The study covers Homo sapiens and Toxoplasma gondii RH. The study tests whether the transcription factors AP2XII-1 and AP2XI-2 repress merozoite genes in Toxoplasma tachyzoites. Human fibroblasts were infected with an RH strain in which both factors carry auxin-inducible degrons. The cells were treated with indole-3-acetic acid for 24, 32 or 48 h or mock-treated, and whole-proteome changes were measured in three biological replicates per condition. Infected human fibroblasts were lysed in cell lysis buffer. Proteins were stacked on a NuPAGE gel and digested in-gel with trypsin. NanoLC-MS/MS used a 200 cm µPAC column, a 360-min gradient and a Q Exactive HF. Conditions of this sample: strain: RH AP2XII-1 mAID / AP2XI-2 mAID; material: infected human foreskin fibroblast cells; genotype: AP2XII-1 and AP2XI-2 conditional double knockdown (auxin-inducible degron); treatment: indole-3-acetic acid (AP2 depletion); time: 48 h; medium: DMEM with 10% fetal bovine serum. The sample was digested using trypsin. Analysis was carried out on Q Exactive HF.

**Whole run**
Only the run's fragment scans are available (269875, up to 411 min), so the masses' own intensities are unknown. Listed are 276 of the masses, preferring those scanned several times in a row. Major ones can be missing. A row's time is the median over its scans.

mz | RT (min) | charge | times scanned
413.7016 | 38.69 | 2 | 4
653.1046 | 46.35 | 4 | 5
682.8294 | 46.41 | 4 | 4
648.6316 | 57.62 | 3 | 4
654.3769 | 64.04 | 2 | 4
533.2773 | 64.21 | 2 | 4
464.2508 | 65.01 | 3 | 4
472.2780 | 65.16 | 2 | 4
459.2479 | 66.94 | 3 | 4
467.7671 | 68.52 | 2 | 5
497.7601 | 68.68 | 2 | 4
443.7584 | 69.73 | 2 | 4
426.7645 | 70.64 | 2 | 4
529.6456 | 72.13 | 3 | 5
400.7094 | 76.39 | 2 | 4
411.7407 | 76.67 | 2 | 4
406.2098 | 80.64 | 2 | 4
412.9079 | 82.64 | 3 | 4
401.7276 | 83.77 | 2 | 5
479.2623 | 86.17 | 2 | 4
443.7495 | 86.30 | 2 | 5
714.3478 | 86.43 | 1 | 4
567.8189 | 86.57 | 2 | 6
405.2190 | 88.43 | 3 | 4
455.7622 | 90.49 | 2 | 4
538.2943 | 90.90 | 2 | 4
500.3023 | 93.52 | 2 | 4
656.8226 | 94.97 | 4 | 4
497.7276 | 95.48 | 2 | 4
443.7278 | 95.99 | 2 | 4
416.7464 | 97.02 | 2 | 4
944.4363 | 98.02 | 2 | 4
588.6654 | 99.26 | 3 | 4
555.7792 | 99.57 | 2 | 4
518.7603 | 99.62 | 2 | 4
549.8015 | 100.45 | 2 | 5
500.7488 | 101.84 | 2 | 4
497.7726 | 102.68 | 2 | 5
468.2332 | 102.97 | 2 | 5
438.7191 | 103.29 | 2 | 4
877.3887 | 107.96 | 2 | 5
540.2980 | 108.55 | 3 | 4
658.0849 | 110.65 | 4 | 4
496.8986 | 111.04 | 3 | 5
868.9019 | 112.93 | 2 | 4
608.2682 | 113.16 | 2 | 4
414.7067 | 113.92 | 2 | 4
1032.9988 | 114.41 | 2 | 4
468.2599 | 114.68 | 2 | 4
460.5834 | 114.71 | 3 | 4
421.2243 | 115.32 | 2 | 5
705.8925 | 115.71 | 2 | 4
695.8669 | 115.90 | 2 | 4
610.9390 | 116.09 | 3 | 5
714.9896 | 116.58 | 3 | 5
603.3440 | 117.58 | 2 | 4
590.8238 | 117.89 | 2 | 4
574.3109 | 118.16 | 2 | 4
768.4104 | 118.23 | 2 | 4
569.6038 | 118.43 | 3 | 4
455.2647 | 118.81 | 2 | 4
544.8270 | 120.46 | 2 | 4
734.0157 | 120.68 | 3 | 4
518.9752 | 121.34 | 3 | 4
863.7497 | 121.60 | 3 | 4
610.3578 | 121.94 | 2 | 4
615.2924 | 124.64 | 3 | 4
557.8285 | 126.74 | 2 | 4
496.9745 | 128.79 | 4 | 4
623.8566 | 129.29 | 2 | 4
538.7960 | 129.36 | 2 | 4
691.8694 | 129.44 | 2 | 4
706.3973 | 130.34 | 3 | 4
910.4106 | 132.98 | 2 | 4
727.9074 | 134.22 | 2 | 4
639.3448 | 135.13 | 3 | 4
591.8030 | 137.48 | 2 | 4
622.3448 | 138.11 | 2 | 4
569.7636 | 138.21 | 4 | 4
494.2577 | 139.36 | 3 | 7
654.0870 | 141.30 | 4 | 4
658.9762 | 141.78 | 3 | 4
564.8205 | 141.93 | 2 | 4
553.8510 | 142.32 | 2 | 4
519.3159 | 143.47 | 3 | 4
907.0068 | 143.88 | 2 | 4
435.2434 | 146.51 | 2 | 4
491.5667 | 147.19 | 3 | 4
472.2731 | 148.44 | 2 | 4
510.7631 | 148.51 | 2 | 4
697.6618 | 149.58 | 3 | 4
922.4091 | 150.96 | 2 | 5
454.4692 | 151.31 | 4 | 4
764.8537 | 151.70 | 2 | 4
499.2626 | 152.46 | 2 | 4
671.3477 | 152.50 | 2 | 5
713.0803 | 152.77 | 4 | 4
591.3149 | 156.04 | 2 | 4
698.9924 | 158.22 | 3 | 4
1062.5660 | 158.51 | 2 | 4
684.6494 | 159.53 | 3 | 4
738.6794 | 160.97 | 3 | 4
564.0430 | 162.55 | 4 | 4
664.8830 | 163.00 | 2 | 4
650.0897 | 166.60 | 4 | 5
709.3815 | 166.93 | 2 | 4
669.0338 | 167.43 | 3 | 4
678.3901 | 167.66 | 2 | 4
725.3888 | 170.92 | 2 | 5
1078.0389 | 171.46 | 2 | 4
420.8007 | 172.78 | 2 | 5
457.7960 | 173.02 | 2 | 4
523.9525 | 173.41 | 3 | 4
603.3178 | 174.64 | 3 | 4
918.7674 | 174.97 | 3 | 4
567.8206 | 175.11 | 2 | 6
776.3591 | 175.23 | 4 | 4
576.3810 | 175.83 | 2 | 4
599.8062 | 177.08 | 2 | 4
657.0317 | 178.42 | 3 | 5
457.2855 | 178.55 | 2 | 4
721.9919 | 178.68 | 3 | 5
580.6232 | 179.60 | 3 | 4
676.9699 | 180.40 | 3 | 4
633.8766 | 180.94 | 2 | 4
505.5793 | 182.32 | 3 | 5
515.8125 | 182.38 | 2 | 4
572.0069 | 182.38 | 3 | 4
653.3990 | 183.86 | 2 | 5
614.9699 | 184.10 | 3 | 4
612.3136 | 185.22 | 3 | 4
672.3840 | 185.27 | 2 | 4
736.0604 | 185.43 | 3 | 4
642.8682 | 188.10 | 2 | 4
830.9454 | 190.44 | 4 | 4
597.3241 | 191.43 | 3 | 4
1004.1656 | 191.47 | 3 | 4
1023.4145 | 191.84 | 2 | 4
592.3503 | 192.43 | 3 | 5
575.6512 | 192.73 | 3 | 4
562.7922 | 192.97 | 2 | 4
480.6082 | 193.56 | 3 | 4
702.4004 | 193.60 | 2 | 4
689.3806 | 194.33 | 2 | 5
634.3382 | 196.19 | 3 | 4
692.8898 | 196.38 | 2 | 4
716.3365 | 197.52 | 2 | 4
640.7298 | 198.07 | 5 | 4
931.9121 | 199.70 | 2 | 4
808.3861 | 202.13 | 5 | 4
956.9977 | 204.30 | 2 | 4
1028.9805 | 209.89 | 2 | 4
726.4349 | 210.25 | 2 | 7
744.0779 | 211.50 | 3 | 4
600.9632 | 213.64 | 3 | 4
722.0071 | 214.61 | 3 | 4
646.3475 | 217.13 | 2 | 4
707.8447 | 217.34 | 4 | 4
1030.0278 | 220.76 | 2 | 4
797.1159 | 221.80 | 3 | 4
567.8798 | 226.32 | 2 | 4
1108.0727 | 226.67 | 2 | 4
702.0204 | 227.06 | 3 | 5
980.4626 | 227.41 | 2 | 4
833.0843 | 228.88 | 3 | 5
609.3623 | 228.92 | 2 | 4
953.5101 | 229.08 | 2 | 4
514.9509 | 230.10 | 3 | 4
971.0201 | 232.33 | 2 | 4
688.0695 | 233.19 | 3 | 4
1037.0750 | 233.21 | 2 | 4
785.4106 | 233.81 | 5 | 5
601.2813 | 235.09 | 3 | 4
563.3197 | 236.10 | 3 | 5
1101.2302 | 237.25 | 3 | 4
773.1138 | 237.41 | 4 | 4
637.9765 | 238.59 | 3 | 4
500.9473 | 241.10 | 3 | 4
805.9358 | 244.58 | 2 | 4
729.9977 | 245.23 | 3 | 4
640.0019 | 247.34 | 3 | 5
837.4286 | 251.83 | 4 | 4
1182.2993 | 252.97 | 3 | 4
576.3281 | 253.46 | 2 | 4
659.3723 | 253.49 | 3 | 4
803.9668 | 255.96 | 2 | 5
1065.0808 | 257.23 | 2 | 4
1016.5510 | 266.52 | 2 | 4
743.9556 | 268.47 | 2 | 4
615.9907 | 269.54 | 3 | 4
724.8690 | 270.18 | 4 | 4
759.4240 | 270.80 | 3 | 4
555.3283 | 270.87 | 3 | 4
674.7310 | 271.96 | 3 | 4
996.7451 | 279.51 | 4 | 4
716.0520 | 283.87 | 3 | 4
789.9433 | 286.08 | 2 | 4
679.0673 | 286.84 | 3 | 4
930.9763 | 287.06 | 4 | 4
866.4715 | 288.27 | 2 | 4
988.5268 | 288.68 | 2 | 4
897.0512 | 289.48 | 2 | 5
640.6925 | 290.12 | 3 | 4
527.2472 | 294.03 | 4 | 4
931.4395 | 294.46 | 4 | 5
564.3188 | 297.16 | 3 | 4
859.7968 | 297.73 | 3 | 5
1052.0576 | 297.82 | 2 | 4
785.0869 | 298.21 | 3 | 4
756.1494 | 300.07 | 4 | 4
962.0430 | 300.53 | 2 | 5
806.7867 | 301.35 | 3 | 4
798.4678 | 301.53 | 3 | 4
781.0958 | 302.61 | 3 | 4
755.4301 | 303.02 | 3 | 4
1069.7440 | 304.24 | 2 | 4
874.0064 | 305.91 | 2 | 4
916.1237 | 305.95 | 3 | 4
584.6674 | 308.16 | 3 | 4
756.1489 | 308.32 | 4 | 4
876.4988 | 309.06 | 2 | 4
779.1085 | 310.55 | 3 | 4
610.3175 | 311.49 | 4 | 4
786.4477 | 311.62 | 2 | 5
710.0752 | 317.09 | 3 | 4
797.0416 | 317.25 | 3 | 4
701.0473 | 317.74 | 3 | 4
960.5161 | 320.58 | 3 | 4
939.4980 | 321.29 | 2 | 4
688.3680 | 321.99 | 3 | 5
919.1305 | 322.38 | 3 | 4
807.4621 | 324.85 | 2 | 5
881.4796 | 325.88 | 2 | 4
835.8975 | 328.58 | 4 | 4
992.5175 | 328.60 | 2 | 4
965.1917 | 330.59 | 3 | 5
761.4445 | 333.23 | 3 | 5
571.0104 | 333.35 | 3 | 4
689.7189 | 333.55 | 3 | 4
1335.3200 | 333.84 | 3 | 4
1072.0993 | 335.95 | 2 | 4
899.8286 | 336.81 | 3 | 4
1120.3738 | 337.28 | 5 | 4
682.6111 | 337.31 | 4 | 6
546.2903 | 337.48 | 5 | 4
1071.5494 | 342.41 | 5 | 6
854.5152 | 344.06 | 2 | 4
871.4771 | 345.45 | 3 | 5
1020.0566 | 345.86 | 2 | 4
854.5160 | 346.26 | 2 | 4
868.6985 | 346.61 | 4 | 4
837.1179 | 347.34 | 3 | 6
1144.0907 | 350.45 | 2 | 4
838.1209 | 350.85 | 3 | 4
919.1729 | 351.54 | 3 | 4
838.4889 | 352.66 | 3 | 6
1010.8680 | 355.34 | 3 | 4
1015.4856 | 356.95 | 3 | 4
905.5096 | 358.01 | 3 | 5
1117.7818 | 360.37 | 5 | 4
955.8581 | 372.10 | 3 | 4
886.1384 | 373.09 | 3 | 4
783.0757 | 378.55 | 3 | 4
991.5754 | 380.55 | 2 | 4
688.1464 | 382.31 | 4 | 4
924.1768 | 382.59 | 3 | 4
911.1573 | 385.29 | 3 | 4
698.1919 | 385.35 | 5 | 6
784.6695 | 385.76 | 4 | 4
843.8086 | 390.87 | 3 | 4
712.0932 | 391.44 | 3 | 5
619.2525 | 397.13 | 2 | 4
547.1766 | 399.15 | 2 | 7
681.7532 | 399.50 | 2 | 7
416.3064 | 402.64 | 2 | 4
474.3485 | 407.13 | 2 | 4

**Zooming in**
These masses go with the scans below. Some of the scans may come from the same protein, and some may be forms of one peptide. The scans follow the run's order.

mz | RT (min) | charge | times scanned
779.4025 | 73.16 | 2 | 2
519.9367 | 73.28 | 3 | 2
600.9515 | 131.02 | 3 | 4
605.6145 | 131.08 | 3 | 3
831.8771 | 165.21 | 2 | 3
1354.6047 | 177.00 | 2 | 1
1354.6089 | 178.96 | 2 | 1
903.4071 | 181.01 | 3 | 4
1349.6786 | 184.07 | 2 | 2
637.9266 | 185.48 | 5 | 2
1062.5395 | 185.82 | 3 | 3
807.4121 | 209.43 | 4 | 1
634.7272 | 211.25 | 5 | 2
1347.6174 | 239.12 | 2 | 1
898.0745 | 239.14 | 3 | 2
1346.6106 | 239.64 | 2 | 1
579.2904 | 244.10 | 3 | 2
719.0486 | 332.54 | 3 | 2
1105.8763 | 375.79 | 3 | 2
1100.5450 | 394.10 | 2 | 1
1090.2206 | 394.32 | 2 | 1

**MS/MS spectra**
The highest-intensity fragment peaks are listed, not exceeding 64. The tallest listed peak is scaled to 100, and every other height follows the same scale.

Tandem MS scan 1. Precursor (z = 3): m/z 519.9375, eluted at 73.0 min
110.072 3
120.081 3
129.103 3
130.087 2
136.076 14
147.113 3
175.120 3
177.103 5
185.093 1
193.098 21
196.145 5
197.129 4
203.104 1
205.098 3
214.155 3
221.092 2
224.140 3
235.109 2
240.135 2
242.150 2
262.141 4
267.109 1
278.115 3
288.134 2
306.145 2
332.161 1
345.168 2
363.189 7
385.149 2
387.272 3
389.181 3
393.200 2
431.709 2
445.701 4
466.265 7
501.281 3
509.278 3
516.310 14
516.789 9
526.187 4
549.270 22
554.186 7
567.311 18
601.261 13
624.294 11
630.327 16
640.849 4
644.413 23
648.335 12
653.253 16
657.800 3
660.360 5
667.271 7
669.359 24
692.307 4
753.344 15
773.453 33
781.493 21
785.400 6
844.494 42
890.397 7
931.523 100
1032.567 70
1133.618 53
What each peak is: 175.120 = y1 +R, 387.272 = y3 +IV, 516.310 = y4 +E, 644.413 = y5 +K, 773.453 = y6 +E, 844.494 = y7 +A, 931.523 = y8 +S, 466.265 = y8++, 1032.567 = y9 +T, 516.789 = y9++, 1133.618 = y10 +T, 567.311 = y10++, 640.849 = y11++ +F, 669.359 = y12++ +G, 221.092 = b2 +GY, 278.115 = b3 +G, 660.360 = y12-H2O++, 193.098 = a2, 177.103 = internal-GF-CO, 185.093 = internal-TT-H2O, 203.104 = internal-TT, 205.098 = internal-GF, 288.134 = internal-GFT-H2O, 306.145 = internal-GFT, 120.081 = Imm-F, 136.076 = Imm-Y
Rank 1: GYGFTTSAEKEIVR
Posterior probability: 99%
Protein: Actin (ACT1, P53476, Toxoplasma gondii)
Another precursor seems to contribute: QLIGDDEHVWTDK (3+, m/z 519.25): 147.113 = y1, 242.150 = b2, 262.141 = y2, 363.189 = y3, 549.270 = y4, 648.335 = y5, 785.400 = y6

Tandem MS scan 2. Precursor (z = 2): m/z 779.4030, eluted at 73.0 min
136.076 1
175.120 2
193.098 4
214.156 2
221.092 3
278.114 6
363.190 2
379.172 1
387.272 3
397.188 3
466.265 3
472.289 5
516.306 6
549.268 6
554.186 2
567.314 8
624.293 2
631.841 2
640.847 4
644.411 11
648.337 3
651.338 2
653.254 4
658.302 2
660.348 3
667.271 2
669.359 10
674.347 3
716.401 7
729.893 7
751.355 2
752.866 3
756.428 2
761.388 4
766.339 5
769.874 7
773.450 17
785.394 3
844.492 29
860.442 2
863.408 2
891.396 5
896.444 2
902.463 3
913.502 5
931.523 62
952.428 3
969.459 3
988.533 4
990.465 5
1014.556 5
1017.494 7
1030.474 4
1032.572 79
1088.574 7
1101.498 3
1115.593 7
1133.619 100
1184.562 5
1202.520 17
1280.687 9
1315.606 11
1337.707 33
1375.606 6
Same neutral mass as scan 1, in a different charge state and at about the same time. Recurring here: scan 1's y7, y8, y8++, y9, y10, y10++, y11++ and y12++.
What each peak is: 175.120 = y1 +R, 387.272 = y3 +IV, 644.411 = y5 +KE, 773.450 = y6 +E, 844.492 = y7 +A, 931.523 = y8 +S, 466.265 = y8++, 1032.572 = y9 +T, 1133.619 = y10 +T, 567.314 = y10++, 1280.687 = y11 +F, 640.847 = y11++, 1337.707 = y12 +G, 669.359 = y12++, 221.092 = b2 +GY, 278.114 = b3 +G, 756.428 = y6-NH3, 1014.556 = y9-H2O, 631.841 = y11-H2O++, 660.348 = y12-H2O++, 193.098 = a2, 136.076 = Imm-Y
Rank 1: GYGFTTSAEKEIVR
Posterior probability: 99%
Protein: Actin (ACT1, P53476, Toxoplasma gondii)

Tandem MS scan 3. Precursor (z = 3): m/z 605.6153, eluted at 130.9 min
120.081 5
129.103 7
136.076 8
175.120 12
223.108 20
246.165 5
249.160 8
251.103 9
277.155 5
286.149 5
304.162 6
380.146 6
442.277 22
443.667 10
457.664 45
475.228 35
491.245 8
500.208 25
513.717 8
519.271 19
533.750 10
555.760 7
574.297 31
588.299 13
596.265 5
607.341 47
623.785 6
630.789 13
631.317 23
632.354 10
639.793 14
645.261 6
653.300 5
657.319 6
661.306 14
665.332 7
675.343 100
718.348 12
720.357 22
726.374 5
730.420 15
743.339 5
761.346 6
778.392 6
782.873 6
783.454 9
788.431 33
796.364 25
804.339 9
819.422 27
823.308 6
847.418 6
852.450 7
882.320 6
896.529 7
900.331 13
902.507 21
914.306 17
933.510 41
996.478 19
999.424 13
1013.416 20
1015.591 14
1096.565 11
What each peak is: 175.120 = y1 +R, 304.162 = y2 +E, 475.228 = y4 +GN, 574.297 = y5 +V, 675.343 = y6 +T, 788.431 = y7 +I, 718.348 = y13++, 782.873 = y14++ +E, 251.103 = b2 +SY, 380.146 = b3 +E, 286.149 = y2-H2O, 653.300 = y12-NH3++, 223.108 = a2, 136.076 = Imm-Y
Rank 1: SYELPDGNIITVGNER, carrying a calcium ion in place of two protons (+37.947 Da) at an undetermined site
Posterior probability: 90%
Protein: Actin (ACT1, P53476, Toxoplasma gondii)

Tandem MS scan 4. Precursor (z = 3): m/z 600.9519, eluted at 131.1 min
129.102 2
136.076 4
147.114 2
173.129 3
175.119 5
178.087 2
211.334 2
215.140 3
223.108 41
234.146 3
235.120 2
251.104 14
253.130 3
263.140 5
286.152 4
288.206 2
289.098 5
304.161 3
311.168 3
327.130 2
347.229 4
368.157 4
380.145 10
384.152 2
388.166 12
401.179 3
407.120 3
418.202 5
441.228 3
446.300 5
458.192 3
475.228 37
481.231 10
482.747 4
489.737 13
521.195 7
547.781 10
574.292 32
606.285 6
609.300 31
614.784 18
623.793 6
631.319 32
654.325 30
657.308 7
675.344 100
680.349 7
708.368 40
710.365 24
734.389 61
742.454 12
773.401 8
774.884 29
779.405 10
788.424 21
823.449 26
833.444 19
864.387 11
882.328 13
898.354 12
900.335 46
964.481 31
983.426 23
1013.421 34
Compared with scan 3, the neutral mass is about 13.99 Da lighter. The peaks in common include scan 3's b2, b3, y1, y2, y4, y5, y6 and y7.
What each peak is: 175.119 = y1 +R, 304.161 = y2 +E, 418.202 = y3 +N, 475.228 = y4 +G, 574.292 = y5 +V, 675.344 = y6 +T, 788.424 = y7 +I, 606.285 = y11++, 251.104 = b2 +SY, 380.145 = b3 +E, 900.335 = b8, 1013.421 = b9 +I, 286.152 = y2-H2O, 401.179 = y3-NH3, 882.328 = b8-H2O, 223.108 = a2, 215.140 = internal-IT, 521.195 = internal-PD(al)GNI, 136.076 = Imm-Y
Rank 1: SYELPDGNIITVGNER, carrying an aluminium ion in place of three protons (+23.958 Da) at an undetermined site
Posterior probability: 90%
Protein: Actin (ACT1, P53476, Toxoplasma gondii)

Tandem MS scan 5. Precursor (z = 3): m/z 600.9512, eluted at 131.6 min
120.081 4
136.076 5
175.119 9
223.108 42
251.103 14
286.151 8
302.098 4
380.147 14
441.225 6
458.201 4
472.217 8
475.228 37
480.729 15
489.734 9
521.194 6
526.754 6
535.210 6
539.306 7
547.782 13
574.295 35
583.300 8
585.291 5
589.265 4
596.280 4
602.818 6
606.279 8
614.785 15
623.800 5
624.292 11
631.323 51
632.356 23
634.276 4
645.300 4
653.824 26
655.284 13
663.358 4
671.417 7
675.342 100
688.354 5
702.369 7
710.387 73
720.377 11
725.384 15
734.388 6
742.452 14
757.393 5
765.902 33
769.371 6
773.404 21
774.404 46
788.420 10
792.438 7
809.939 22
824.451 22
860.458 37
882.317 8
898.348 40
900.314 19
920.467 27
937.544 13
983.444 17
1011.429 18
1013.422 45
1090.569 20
Same precursor as scan 4. Shared peaks include that scan's b8, b9, y1, y4, y5, y6, y7 and y11++.
What each peak is: 175.119 = y1 +R, 475.228 = y4 +GNE, 574.295 = y5 +V, 675.342 = y6 +T, 788.420 = y7 +I, 606.279 = y11++, 251.103 = b2 +SY, 380.147 = b3 +E, 900.314 = b8, 1013.422 = b9 +I, 286.151 = y2-H2O, 458.201 = y4-NH3, 882.317 = b8-H2O, 223.108 = a2, 521.194 = internal-PD(al)GNI, 634.276 = internal-PD(al)GNII, 136.076 = Imm-Y
Rank 1: SYELPDGNIITVGNER, carrying an aluminium ion in place of three protons (+23.958 Da) at an undetermined site
Posterior probability: 90%
Protein: Actin (ACT1, P53476, Toxoplasma gondii)

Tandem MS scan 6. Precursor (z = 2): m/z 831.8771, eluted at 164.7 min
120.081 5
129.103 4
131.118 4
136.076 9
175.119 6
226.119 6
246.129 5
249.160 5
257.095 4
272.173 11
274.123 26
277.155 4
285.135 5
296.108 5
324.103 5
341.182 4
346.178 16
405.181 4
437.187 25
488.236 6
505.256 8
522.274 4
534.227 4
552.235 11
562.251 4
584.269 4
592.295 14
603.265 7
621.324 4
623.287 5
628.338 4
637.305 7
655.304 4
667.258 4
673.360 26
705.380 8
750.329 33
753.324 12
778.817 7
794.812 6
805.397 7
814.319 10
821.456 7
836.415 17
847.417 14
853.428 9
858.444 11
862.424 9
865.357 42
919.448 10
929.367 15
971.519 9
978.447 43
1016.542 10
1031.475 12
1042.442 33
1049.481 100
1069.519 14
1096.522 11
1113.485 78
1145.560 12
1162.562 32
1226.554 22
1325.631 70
What each peak is: 552.235 = y4, 667.258 = y5 +D, 814.319 = y6 +F, 929.367 = y7 +D, 1042.442 = y8 +L, 1113.485 = y9 +A, 1226.554 = y10 +I, 274.123 = b2 +LC(cam), 437.187 = b3 +Y, 129.103 = y1-H2O, 405.181 = y3-H2O, 488.236 = y4-CH4SO, 534.227 = y4-H2O, 603.265 = y5-CH4SO, 750.329 = y6-CH4SO, 865.357 = y7-CH4SO, 978.447 = y8-CH4SO, 1049.481 = y9-CH4SO, 1162.562 = y10-CH4SO, 1325.631 = y11-CH4SO, 246.129 = a2, 120.081 = Imm-F, 136.076 = Imm-Y
Rank 1: LC(cam)YIALDFDEEM(ox)K
Posterior probability: 99%
Protein: Actin (ACT1, P53476, Toxoplasma gondii)

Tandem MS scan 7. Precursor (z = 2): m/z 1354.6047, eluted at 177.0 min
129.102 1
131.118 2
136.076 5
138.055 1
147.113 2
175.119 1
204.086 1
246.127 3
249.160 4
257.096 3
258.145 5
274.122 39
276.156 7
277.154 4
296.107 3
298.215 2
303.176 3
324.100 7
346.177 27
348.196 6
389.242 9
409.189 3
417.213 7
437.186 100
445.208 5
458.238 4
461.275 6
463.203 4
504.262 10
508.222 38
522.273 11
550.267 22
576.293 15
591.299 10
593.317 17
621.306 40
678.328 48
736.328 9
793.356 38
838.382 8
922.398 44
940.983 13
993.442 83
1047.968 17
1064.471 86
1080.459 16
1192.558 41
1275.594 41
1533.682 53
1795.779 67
What each peak is: 147.113 = y1 +K, 276.156 = y2 +E, 389.242 = y3 +I, 504.262 = y4 +D, 591.299 = y5 +S, 678.328 = y6 +S, 793.356 = y7 +D, 922.398 = y8 +E, 993.442 = y9 +A, 1064.471 = y10 +A, 1192.558 = y11 +K, 274.122 = b2 +LC(cam), 437.186 = b3 +Y, 550.267 = b4 +I, 621.306 = b5 +A, 129.102 = y1-H2O, 258.145 = y2-H2O, 1533.682 = y14-CH4SO, 1795.779 = y16-CH4SO, 246.127 = a2, 409.189 = a3, 522.273 = a4, 249.160 = internal-YI-CO, 277.154 = internal-YI, 296.107 = internal-C(cam)Y-CO, 324.100 = internal-C(cam)Y, 461.275 = internal-YIAL, 508.222 = internal-C(cam)YIA, 136.076 = Imm-Y
Rank 1: LC(cam)YIALDFDEEM(ox)KAAEDSSDIEK
Posterior probability: 99%
Protein: Actin (ACT1, P53476, Toxoplasma gondii)

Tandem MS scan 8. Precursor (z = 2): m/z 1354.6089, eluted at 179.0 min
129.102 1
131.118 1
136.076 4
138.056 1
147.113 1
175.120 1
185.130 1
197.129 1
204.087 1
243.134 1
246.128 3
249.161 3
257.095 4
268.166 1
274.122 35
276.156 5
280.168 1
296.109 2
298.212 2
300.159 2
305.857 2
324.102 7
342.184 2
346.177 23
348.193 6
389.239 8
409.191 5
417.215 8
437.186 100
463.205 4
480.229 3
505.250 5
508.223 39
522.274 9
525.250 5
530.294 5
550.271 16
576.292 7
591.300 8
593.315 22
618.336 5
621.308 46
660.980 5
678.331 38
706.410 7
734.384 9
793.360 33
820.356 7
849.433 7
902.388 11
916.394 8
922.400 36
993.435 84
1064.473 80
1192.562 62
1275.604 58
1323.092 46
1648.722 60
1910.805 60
Same precursor as scan 7, but 2 min later. The peaks in common include that scan's y3, y5, y6, y7, y8, y9, y10 and y11.
What each peak is: 147.113 = y1 +K, 276.156 = y2 +E, 389.239 = y3 +I, 591.300 = y5 +SD, 678.331 = y6 +S, 793.360 = y7 +D, 922.400 = y8 +E, 993.435 = y9 +A, 1064.473 = y10 +A, 1192.562 = y11 +K, 274.122 = b2 +LC(cam), 437.186 = b3 +Y, 550.271 = b4 +I, 621.308 = b5 +A, 734.384 = b6 +L, 129.102 = y1-H2O, 1275.604 = y12-CH4SO, 1648.722 = y15-CH4SO, 1910.805 = y17-CH4SO, 246.128 = a2, 409.191 = a3, 522.274 = a4, 593.315 = a5, 185.130 = internal-IA, 243.134 = internal-IE, 296.109 = internal-C(cam)Y-CO, 298.212 = internal-IAL, 324.102 = internal-C(cam)Y, 348.193 = internal-YIA, 508.223 = internal-C(cam)YIA, 136.076 = Imm-Y
Rank 1: LC(cam)YIALDFDEEM(ox)KAAEDSSDIEK
Posterior probability: 99%
Protein: Actin (ACT1, P53476, Toxoplasma gondii)

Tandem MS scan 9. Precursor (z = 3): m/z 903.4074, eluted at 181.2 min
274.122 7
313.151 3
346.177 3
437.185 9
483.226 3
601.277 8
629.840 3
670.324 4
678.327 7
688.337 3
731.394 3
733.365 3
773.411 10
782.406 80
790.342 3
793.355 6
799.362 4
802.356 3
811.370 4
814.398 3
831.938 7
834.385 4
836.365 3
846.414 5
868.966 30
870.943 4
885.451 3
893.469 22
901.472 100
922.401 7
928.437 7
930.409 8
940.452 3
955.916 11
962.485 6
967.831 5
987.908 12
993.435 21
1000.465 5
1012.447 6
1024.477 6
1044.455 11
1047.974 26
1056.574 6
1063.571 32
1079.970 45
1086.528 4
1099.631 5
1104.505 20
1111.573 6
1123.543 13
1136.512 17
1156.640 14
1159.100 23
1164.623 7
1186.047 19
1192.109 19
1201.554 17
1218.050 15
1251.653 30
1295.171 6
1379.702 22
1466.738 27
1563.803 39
Same neutral mass as scan 8, in a different charge state, but 2 min later. The peaks in common include scan 8's b2, b3, y6, y7, y8 and y9.
What each peak is: 678.327 = y6, 793.355 = y7 +D, 922.401 = y8 +E, 993.435 = y9 +A, 930.409 = y16++, 987.908 = y17++ +D, 1044.455 = y18++ +L, 1079.970 = y19++ +A, 1136.512 = y20++ +I, 1218.050 = y21++ +Y, 274.122 = b2 +LC(cam), 437.185 = b3 +Y, 790.342 = y14-H2O++, 955.916 = y17-CH4SO++, 1012.447 = y18-CH4SO++, 1047.974 = y19-CH4SO++, 1186.047 = y21-CH4SO++
Rank 1: LC(cam)YIALDFDEEM(ox)KAAEDSSDIEK
Posterior probability: 99%
Protein: Actin (ACT1, P53476, Toxoplasma gondii)

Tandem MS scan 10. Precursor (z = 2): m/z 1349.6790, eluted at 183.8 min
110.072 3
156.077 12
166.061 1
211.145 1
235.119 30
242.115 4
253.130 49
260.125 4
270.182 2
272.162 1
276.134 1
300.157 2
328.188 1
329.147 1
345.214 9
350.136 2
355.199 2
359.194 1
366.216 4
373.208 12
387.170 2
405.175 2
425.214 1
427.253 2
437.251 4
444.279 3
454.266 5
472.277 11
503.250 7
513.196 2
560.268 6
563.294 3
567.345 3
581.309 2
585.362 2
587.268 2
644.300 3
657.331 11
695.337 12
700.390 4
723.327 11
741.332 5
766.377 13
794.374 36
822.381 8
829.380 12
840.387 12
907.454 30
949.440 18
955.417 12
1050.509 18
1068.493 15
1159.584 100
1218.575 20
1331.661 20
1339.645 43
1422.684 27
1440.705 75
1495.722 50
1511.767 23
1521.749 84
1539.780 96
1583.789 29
What each peak is: 156.077 = y1 +H, 253.130 = y2 +P, 366.216 = y3 +L, 437.251 = y4 +A, 657.331 = y6 +GY, 949.440 = y8 +YE, 1159.584 = y10 +PI, 1583.789 = y14, 260.125 = b3 +TTG, 373.208 = b4 +I, 472.277 = b5 +V, 585.362 = b6 +L, 700.390 = b7 +D, 1339.645 = b14, 1440.705 = b15 +T, 1539.780 = b16 +V, 235.119 = y2-H2O, 242.115 = b3-H2O, 355.199 = b4-H2O, 454.266 = b5-H2O, 567.345 = b6-H2O, 1422.684 = b15-H2O, 1521.749 = b16-H2O, 345.214 = a4, 1511.767 = a16, 211.145 = internal-PI, 270.182 = internal-GIV, 272.162 = internal-TGI, 328.188 = internal-VLD, 329.147 = internal-GDGV, 350.136 = internal-YEG, 425.214 = internal-VSHT, 503.250 = internal-PIYE, 513.196 = internal-YEGY, 560.268 = internal-PIYEG, 110.072 = Imm-H
Rank 1: TTGIVLDSGDGVSHTVPIYEGYALPH
Posterior probability: 99%
Protein: Actin (ACT1, P53476, Toxoplasma gondii)

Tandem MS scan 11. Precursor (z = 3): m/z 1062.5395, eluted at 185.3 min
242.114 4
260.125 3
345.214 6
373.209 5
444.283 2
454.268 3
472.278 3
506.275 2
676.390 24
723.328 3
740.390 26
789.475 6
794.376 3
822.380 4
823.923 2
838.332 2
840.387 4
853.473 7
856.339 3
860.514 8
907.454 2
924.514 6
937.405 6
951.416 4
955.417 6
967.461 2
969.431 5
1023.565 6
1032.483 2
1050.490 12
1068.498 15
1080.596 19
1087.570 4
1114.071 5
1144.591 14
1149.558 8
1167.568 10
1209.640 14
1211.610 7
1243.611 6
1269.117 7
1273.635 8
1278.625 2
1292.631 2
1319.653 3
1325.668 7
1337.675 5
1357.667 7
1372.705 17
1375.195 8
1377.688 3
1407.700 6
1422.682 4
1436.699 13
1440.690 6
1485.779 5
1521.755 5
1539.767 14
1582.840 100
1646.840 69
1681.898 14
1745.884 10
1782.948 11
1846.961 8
Compared with scan 10, this peptide measures about 487.25 Da heavier. Shared peaks include scan 10's b3, b4, b5, b15 and b16. Moved by the same mass: that scan's y2 to 740.390 (y6 here), y3 to 853.473 (y7 here), y4 to 924.514 (y8 here), y6 to 1144.591 (y10 here), y8 to 1436.699 (y12 here).
What each peak is: 506.275 = y4, 740.390 = y6 +PH, 853.473 = y7 +L, 924.514 = y8 +A, 1087.570 = y9 +Y, 1144.591 = y10 +G, 1273.635 = y11 +E, 1436.699 = y12 +Y, 1646.840 = y14 +PI, 823.923 = y14++, 1846.961 = y16 +TV, 1114.071 = y20++, 1243.611 = y23++ +SGD, 1357.667 = y25++ +LD, 260.125 = b3 +TTG, 373.209 = b4 +I, 472.278 = b5 +V, 1440.690 = b15, 1539.767 = b16 +V, 676.390 = y6-CH4SO, 789.475 = y7-CH4SO, 860.514 = y8-CH4SO, 1080.596 = y10-CH4SO, 1209.640 = y11-CH4SO, 1372.705 = y12-CH4SO, 1485.779 = y13-CH4SO, 1582.840 = y14-CH4SO, 1681.898 = y15-CH4SO, 1782.948 = y16-CH4SO, 1211.610 = y23-CH4SO++, 1325.668 = y25-CH4SO++, 242.114 = b3-H2O, 454.268 = b5-H2O, 1422.682 = b15-H2O, 1521.755 = b16-H2O, 345.214 = a4, 444.283 = a5
Rank 1: TTGIVLDSGDGVSHTVPIYEGYALPHAIM(ox)R
Posterior probability: 99%
Protein: Actin (ACT1, P53476, Toxoplasma gondii)

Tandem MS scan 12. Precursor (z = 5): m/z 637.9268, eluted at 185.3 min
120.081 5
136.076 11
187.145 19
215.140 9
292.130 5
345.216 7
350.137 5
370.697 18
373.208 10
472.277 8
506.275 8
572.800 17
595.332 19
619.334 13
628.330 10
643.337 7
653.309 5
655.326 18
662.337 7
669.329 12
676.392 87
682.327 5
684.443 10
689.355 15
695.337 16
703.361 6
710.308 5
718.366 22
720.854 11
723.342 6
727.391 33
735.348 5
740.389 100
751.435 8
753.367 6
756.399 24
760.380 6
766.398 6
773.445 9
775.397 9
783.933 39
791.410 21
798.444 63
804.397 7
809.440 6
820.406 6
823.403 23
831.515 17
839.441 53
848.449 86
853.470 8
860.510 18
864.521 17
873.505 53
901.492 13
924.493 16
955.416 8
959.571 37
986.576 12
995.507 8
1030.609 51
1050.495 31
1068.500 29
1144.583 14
The same neutral mass as scan 11, at another charge and at about the same time. The peaks in common include that scan's b4, b5, y4, y6, y7 and y10.
What each peak is: 506.275 = y4, 643.337 = y5 +H, 740.389 = y6 +P, 370.697 = y6++, 853.470 = y7 +L, 1144.583 = y10 +GYA, 572.800 = y10++, 775.397 = y13++ +IYE, 373.208 = b4, 472.277 = b5 +V, 720.854 = b15++, 676.392 = y6-CH4SO, 860.510 = y8-CH4SO, 766.398 = y13-H2O++, 136.076 = Imm-Y
Rank 1: TTGIVLDSGDGVSHTVPIYEGYALPHAIM(ox)R
Posterior probability: 90%
Protein: Actin (ACT1, P53476, Toxoplasma gondii)

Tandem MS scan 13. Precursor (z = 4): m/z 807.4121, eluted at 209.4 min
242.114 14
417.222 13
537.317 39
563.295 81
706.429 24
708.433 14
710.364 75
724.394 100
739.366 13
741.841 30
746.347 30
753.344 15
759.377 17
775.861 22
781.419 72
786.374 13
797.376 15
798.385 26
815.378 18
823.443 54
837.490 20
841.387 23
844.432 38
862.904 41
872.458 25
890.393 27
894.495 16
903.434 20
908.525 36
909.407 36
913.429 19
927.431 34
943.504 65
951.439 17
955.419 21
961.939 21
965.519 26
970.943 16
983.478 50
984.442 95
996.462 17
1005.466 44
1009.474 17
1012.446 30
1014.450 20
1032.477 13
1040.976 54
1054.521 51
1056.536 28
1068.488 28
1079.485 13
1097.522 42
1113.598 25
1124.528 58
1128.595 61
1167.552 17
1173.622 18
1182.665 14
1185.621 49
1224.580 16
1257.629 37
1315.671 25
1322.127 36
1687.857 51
What each peak is: 781.419 = y6, 894.495 = y7 +L, 965.519 = y8 +A, 1128.595 = y9 +Y, 1185.621 = y10 +G, 739.366 = y12++ +YE, 1687.857 = y14 +PI, 563.295 = y14+++, 1056.536 = y18++, 844.432 = b9, 242.114 = b3-H2O
Rank 1: TTGIVLDSGDGVSHTVPIYEGYALPH(cam)AIMR
Posterior probability: 30%
Alternatives: anything else, 70%
Protein: Actin (ACT1, P53476, Toxoplasma gondii), if the peptide is right

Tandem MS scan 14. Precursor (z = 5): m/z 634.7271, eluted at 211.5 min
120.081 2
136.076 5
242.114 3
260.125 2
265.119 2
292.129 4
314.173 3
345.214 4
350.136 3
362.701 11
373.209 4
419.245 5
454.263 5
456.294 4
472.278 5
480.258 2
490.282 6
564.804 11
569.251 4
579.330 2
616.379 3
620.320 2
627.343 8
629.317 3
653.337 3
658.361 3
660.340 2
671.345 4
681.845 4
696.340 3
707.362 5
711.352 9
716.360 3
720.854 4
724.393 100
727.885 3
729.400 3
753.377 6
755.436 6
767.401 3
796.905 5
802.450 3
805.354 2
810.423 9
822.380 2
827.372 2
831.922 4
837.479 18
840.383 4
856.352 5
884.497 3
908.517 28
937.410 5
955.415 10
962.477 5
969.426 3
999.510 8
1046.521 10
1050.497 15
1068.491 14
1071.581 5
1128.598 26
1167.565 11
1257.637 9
Against scan 11, the neutral mass is about 16.00 Da lighter. Recurring here: that scan's b3, b4 and b5. Moved by the same mass: scan 11's y4 to 490.282, y6 to 724.393, y7 to 837.479, y8 to 908.517, y9 to 1071.581.
What each peak is: 419.245 = y3 +IMR, 490.282 = y4 +A, 627.343 = y5 +H, 314.173 = y5++, 724.393 = y6 +P, 362.701 = y6++, 837.479 = y7 +L, 908.517 = y8 +A, 1071.581 = y9 +Y, 1128.598 = y10 +G, 564.804 = y10++, 1257.637 = y11 +E, 767.401 = y13++ +IY, 260.125 = b3 +TTG, 373.209 = b4 +I, 472.278 = b5 +V, 720.854 = b15++, 707.362 = y6-NH3, 620.320 = y11-H2O++, 242.114 = b3-H2O, 454.263 = b5-H2O, 345.214 = a4, 292.129 = internal-GYA, 350.136 = internal-YEG, 136.076 = Imm-Y
Rank 1: TTGIVLDSGDGVSHTVPIYEGYALPHAIMR
Posterior probability: 90%
Protein: Actin (ACT1, P53476, Toxoplasma gondii)

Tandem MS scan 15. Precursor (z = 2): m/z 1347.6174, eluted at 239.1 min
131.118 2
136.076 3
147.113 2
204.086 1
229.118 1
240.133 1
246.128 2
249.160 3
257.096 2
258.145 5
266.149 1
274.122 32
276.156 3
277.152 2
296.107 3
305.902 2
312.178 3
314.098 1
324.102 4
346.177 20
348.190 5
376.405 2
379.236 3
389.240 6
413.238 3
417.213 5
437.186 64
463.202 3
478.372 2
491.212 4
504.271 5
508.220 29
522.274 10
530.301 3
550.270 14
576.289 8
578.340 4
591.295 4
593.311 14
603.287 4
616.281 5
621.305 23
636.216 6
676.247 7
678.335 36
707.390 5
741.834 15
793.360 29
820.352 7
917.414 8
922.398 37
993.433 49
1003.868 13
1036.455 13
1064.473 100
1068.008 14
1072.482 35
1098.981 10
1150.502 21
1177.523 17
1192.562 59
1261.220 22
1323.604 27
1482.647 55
What each peak is: 147.113 = y1 +K, 276.156 = y2 +E, 389.240 = y3 +I, 504.271 = y4 +D, 591.295 = y5 +S, 678.335 = y6 +S, 793.360 = y7 +D, 922.398 = y8 +E, 993.433 = y9 +A, 1064.473 = y10 +A, 1192.562 = y11 +K, 1323.604 = y12 +M, 1036.455 = y18++, 274.122 = b2 +LC(cam), 437.186 = b3 +Y, 550.270 = b4 +I, 621.305 = b5 +A, 258.145 = y2-H2O, 603.287 = b5-H2O, 1482.647 = b12-H2O, 246.128 = a2, 522.274 = a4, 593.311 = a5, 229.118 = internal-LD, 249.160 = internal-YI-CO, 277.152 = internal-YI, 296.107 = internal-C(cam)Y-CO, 324.102 = internal-C(cam)Y, 348.190 = internal-YIA, 413.238 = internal-IALD, 491.212 = internal-LDFD, 508.220 = internal-C(cam)YIA, 136.076 = Imm-Y
Rank 1: LC(cam)YIALDFDEEMKAAEDSSDIEK isolated at M+2
Posterior probability: 99%
Protein: Actin (ACT1, P53476, Toxoplasma gondii)

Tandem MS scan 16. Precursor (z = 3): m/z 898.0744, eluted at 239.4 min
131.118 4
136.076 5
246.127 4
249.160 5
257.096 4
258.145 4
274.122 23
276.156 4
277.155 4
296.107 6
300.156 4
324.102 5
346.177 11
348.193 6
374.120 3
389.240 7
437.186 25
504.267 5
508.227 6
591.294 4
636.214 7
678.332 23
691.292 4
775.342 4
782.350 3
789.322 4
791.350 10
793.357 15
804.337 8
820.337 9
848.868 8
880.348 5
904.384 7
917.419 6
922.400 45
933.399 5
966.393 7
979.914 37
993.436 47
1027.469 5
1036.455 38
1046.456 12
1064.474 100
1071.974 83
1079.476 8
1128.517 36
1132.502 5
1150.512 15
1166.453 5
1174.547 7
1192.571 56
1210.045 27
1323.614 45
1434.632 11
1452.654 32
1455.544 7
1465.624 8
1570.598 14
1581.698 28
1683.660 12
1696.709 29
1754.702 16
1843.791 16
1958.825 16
Relative to scan 7, this peptide measures about 15.99 Da lighter. Recurring here: that scan's y4, y5, y6, y7, y8, y9, y10 and y11.
What each peak is: 276.156 = y2 +EK, 389.240 = y3 +I, 504.267 = y4 +D, 591.294 = y5 +S, 678.332 = y6 +S, 793.357 = y7 +D, 922.400 = y8 +E, 993.436 = y9 +A, 1064.474 = y10 +A, 1192.571 = y11 +K, 1323.614 = y12 +M, 1452.654 = y13 +E, 1581.698 = y14 +E, 791.350 = y14++, 1696.709 = y15 +D, 848.868 = y15++, 1843.791 = y16 +F, 1958.825 = y17 +D, 979.914 = y17++, 1036.455 = y18++ +L, 1071.974 = y19++ +A, 1128.517 = y20++ +I, 1210.045 = y21++ +Y, 274.122 = b2 +LC(cam), 437.186 = b3 +Y, 258.145 = y2-H2O, 775.342 = y7-H2O, 904.384 = y8-H2O, 1046.456 = y10-H2O, 1434.632 = y13-H2O, 782.350 = y14-H2O++, 246.127 = a2, 249.160 = internal-YI-CO, 277.155 = internal-YI, 296.107 = internal-C(cam)Y-CO, 300.156 = internal-ALD, 324.102 = internal-C(cam)Y, 348.193 = internal-YIA, 374.120 = internal-DEE, 508.227 = internal-C(cam)YIA, 136.076 = Imm-Y
Rank 1: LC(cam)YIALDFDEEMKAAEDSSDIEK
Posterior probability: 99%
Protein: Actin (ACT1, P53476, Toxoplasma gondii)

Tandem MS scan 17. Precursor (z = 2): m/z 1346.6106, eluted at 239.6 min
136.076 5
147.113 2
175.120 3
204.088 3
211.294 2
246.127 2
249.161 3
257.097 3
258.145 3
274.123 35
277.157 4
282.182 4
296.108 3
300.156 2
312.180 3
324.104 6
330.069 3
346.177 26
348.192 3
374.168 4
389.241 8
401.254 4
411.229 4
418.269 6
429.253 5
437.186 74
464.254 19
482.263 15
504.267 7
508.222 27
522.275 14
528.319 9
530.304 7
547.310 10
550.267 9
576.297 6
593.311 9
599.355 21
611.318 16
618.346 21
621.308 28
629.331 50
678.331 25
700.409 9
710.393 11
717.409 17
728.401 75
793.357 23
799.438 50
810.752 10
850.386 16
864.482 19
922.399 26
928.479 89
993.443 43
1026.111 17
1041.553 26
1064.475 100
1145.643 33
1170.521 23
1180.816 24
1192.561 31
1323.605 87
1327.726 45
Same neutral mass as scan 16, at another charge and at about the same time. The peaks in common include scan 16's y4, y6, y7, y8, y9, y10, y11 and y12.
What each peak is: 147.113 = y1 +K, 389.241 = y3 +IE, 504.267 = y4 +D, 678.331 = y6 +SS, 793.357 = y7 +D, 922.399 = y8 +E, 993.443 = y9 +A, 1064.475 = y10 +A, 1192.561 = y11 +K, 1323.605 = y12 +M, 274.123 = b2 +LC(cam), 437.186 = b3 +Y, 550.267 = b4 +I, 621.308 = b5 +A, 850.386 = b14++, 258.145 = y2-H2O, 246.127 = a2, 522.275 = a4, 593.311 = a5, 249.161 = internal-YI-CO, 277.157 = internal-YI, 296.108 = internal-C(cam)Y-CO, 300.156 = internal-ALD, 324.104 = internal-C(cam)Y, 348.192 = internal-YIA, 508.222 = internal-C(cam)YIA, 136.076 = Imm-Y
Rank 1: LC(cam)YIALDFDEEMKAAEDSSDIEK
Posterior probability: 99%
Protein: Actin (ACT1, P53476, Toxoplasma gondii)

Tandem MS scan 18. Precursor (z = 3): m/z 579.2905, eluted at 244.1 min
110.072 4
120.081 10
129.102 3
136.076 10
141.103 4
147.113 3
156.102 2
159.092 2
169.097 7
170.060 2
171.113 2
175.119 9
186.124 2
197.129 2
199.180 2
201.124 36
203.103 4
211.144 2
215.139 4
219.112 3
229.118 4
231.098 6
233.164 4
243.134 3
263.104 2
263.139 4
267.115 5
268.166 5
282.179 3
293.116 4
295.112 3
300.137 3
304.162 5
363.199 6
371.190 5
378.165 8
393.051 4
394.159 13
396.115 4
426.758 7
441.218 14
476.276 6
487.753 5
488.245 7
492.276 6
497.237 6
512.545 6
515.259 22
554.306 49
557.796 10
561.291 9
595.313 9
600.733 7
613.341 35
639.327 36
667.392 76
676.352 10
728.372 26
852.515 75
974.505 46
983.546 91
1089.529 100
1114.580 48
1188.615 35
What each peak is: 175.119 = y1 +R, 304.162 = y2 +E, 441.218 = y3 +H, 554.306 = y4 +L, 667.392 = y5 +I, 852.515 = y6 +K(cam), 426.758 = y6++, 983.546 = y7 +M, 492.276 = y7++, 1114.580 = y8 +M, 557.796 = y8++, 639.327 = y9++ +Y, 229.118 = b2 +DL, 201.124 = a2, 197.129 = internal-LT-H2O, 203.103 = internal-TE-CO, 215.139 = internal-LT, 231.098 = internal-TE, 267.115 = internal-YM-CO, 295.112 = internal-YM, 394.159 = internal-TEY, 561.291 = internal-MMK(cam)I, 110.072 = Imm-H, 136.076 = Imm-Y
Rank 1: DLTEYMMK(cam)ILHER
Posterior probability: 90%
Protein: Actin (ACT1, P53476, Toxoplasma gondii)

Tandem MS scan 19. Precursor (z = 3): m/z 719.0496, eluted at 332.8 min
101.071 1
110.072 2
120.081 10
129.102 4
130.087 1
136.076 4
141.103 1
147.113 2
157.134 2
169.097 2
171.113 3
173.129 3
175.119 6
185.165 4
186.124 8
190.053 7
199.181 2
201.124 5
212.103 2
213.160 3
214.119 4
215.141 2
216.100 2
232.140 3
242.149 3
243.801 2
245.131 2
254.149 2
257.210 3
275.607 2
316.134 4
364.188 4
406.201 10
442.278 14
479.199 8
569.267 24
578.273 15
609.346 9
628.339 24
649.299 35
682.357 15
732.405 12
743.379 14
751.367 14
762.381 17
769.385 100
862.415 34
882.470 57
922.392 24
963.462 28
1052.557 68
What each peak is: 175.119 = y1 +R, 232.140 = y2 +G, 406.201 = y4 +SS, 569.267 = y5 +Y, 682.357 = y6 +L, 769.385 = y7 +S, 882.470 = y8 +L, 1052.557 = y10 +AV, 732.405 = y14++, 214.119 = b2 +NV, 862.415 = b8, 751.367 = y7-H2O, 186.124 = a2, 141.103 = internal-PA-CO, 169.097 = internal-PA, 171.113 = internal-VA, 173.129 = internal-LS-CO, 185.165 = internal-VL-CO, 201.124 = internal-LS, 213.160 = internal-VL, 242.149 = internal-IQ, 316.134 = internal-PAM(ox), 364.188 = internal-SLY, 479.199 = internal-PAM(ox)Y, 649.299 = internal-PAM(ox)YVA, 101.071 = Imm-Q, 136.076 = Imm-Y
Rank 1: NVPAM(ox)YVAIQAVLSLYSSGR
Posterior probability: 98%
Protein: Actin (ACT1, P53476, Toxoplasma gondii)

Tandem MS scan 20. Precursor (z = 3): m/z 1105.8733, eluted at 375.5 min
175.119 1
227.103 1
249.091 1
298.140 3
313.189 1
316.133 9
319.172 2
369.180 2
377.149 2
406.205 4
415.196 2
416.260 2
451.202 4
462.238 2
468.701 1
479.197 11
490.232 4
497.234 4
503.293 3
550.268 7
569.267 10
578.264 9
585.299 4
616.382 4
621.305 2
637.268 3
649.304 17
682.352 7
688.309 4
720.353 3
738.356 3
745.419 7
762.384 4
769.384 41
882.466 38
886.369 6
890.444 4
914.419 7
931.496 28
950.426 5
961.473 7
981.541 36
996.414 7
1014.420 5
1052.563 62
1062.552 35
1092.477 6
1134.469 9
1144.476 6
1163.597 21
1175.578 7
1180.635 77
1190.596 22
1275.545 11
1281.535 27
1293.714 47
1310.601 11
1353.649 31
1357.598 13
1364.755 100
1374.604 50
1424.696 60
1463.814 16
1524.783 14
Relative to scan 19, the neutral mass is about 1160.47 Da heavier. Recurring here: that scan's y1, y4, y5, y6, y7, y8 and y10. Moved by the same mass: that scan's b2 to 1374.604 (b11 here).
What each peak is: 175.119 = y1 +R, 319.172 = y3 +SG, 406.205 = y4 +S, 569.267 = y5 +Y, 682.352 = y6 +L, 769.384 = y7 +S, 882.466 = y8 +L, 981.541 = y9 +V, 1052.563 = y10 +A, 1180.635 = y11 +Q, 1293.714 = y12 +I, 1364.755 = y13 +A, 1463.814 = y14 +V, 637.268 = b5, 1014.420 = b8 +FET, 1275.545 = b10 +FN, 1374.604 = b11 +V, 1163.597 = y11-NH3, 996.414 = b8-H2O, 1144.476 = b9-NH3, 1357.598 = b11-NH3, 313.189 = internal-AIQ, 316.133 = internal-PAM(ox), 479.197 = internal-PAM(ox)Y, 578.264 = internal-PAM(ox)YV, 649.304 = internal-PAM(ox)YVA
Rank 1: MTQIM(diox)FETFNVPAM(ox)YVAIQAVLSLYSSGR
Posterior probability: 75%
Alternatives: M(diox)TQIMFETFNVPAM(ox)YVAIQAVLSLYSSGR, 15%
The peaks do not settle the modification site.
Protein: Actin (ACT1, P53476, Toxoplasma gondii)

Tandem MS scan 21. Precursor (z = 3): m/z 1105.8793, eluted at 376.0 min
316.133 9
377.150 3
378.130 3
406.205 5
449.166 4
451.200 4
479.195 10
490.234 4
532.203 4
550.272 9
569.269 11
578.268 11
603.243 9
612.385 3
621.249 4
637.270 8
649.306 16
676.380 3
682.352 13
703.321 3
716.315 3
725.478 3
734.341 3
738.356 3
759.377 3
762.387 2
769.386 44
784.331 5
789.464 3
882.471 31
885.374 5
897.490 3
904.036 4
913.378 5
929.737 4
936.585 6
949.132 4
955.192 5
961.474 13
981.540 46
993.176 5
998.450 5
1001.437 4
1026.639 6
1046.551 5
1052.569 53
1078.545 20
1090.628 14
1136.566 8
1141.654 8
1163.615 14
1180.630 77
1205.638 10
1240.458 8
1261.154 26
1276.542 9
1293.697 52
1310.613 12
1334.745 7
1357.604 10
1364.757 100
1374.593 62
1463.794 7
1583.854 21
Relative to scan 19, the neutral mass is about 1160.49 Da heavier. Shared peaks include scan 19's y4, y5, y6, y7, y8 and y10. Moved by the same mass: that scan's b2 to 1374.593 (b11 here).
What each peak is: 406.205 = y4, 569.269 = y5 +Y, 682.352 = y6 +L, 769.386 = y7 +S, 882.471 = y8 +L, 981.540 = y9 +V, 1052.569 = y10 +A, 1180.630 = y11 +Q, 1293.697 = y12 +I, 1364.757 = y13 +A, 1463.794 = y14 +V, 637.270 = b5, 784.331 = b6 +F, 913.378 = b7 +E, 1374.593 = b11, 1163.615 = y11-NH3, 1357.604 = b11-NH3, 316.133 = internal-PAM(ox), 479.195 = internal-PAM(ox)Y, 578.268 = internal-PAM(ox)YV, 649.306 = internal-PAM(ox)YVA
Rank 1: MTQIM(diox)FETFNVPAM(ox)YVAIQAVLSLYSSGR
Posterior probability: 70%
Alternatives: M(diox)TQIMFETFNVPAM(ox)YVAIQAVLSLYSSGR, 15%; anything else, 15%
The peaks do not settle the modification site.
Protein: Actin (ACT1, P53476, Toxoplasma gondii)

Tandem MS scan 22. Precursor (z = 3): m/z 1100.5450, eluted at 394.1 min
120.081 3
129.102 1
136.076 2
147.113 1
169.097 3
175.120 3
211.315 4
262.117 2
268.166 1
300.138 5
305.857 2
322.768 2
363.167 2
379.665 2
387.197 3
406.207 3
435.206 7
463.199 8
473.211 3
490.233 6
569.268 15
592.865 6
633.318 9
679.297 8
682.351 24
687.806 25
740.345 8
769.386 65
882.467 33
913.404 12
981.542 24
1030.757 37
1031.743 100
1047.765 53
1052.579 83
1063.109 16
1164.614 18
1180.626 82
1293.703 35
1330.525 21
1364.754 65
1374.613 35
Compared with scan 19, the neutral mass is about 1144.49 Da heavier. The peaks in common include that scan's y1, y4, y5, y6, y7, y8 and y10.
What each peak is: 175.120 = y1 +R, 406.207 = y4 +SSG, 569.268 = y5 +Y, 682.351 = y6 +L, 769.386 = y7 +S, 882.467 = y8 +L, 981.542 = y9 +V, 1052.579 = y10 +A, 1180.626 = y11 +Q, 1293.703 = y12 +I, 1364.754 = y13 +A, 490.233 = b4, 1374.613 = b11, 473.211 = b4-NH3, 169.097 = internal-PA, 262.117 = internal-FN, 268.166 = internal-VPA, 300.138 = internal-PAM, 363.167 = internal-TFN, 463.199 = internal-PAMY, 120.081 = Imm-F, 136.076 = Imm-Y
Rank 1: M(ox)TQIM(ox)FETFNVPAMYVAIQAVLSLYSSGR
Posterior probability: 90%
Protein: Actin (ACT1, P53476, Toxoplasma gondii)

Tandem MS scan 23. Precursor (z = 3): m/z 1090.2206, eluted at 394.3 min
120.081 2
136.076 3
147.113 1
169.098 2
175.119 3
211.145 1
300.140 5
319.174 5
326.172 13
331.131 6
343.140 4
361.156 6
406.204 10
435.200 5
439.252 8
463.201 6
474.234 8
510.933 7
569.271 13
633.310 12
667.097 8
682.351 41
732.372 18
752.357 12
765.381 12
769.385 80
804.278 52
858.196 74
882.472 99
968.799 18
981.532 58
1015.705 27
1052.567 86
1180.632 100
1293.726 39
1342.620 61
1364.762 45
What each peak is: 175.119 = y1 +R, 319.174 = y3 +SG, 406.204 = y4 +S, 569.271 = y5 +Y, 682.351 = y6 +L, 769.385 = y7 +S, 882.472 = y8 +L, 981.532 = y9 +V, 1052.567 = y10 +A, 1180.632 = y11 +Q, 1293.726 = y12 +I, 1364.762 = y13 +A, 361.156 = b3 +MTQ, 474.234 = b4 +I, 752.357 = b6 +MF, 1342.620 = b11, 343.140 = b3-H2O, 169.098 = internal-PA, 300.140 = internal-PAM, 463.201 = internal-PAMY, 633.310 = internal-PAMYVA, 120.081 = Imm-F, 136.076 = Imm-Y
Rank 1: MTQIMFETFNVPAMYVAIQAVLSLYSSGR isolated at M+1
Posterior probability: 99%
Protein: Actin (ACT1, P53476, Toxoplasma gondii)

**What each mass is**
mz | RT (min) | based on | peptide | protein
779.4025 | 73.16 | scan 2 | GYGFTTSAEKEIVR | ACT1
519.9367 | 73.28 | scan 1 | GYGFTTSAEKEIVR | ACT1
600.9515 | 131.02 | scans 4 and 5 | SYELPDGNIITVGNER + an aluminium ion in place of three protons (+23.958 Da) (site open) | ACT1
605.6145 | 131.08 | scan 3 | SYELPDGNIITVGNER + a calcium ion in place of two protons (+37.947 Da) (site open) | ACT1
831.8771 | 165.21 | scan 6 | LC(cam)YIALDFDEEM(ox)K | ACT1
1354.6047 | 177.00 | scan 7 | LC(cam)YIALDFDEEM(ox)KAAEDSSDIEK | ACT1
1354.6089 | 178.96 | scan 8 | LC(cam)YIALDFDEEM(ox)KAAEDSSDIEK | ACT1
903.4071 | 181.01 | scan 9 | LC(cam)YIALDFDEEM(ox)KAAEDSSDIEK | ACT1
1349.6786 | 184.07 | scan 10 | TTGIVLDSGDGVSHTVPIYEGYALPH | ACT1
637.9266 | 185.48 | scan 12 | TTGIVLDSGDGVSHTVPIYEGYALPHAIM(ox)R | ACT1
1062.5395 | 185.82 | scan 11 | TTGIVLDSGDGVSHTVPIYEGYALPHAIM(ox)R | ACT1
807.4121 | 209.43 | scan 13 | TTGIVLDSGDGVSHTVPIYEGYALPH(cam)AIMR (only a guess) | ACT1, if the peptide is right
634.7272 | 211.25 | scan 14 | TTGIVLDSGDGVSHTVPIYEGYALPHAIMR | ACT1
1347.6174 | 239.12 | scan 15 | LC(cam)YIALDFDEEMKAAEDSSDIEK isolated at M+2 | ACT1
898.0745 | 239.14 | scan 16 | LC(cam)YIALDFDEEMKAAEDSSDIEK | ACT1
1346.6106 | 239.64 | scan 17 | LC(cam)YIALDFDEEMKAAEDSSDIEK | ACT1
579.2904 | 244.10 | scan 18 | DLTEYMMK(cam)ILHER | ACT1
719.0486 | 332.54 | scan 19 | NVPAM(ox)YVAIQAVLSLYSSGR | ACT1
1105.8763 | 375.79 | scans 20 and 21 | MTQIM(diox)FETFNVPAM(ox)YVAIQAVLSLYSSGR (site uncertain) | ACT1
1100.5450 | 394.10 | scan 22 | M(ox)TQIM(ox)FETFNVPAMYVAIQAVLSLYSSGR | ACT1
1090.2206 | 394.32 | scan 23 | MTQIMFETFNVPAMYVAIQAVLSLYSSGR isolated at M+1 | ACT1

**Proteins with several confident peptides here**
- Scans 1, 2, 3, 4, 5, 6, 7, 8, 9, 10, 11, 12, 14, 15, 16, 17, 18, 19, 20, 21, 22 and 23: 9 peptides of Actin (ACT1, P53476, Toxoplasma gondii). These scans cover residues 120-178, 185-211 and 217-255 of its 376 residues. Scan 13 may belong here too.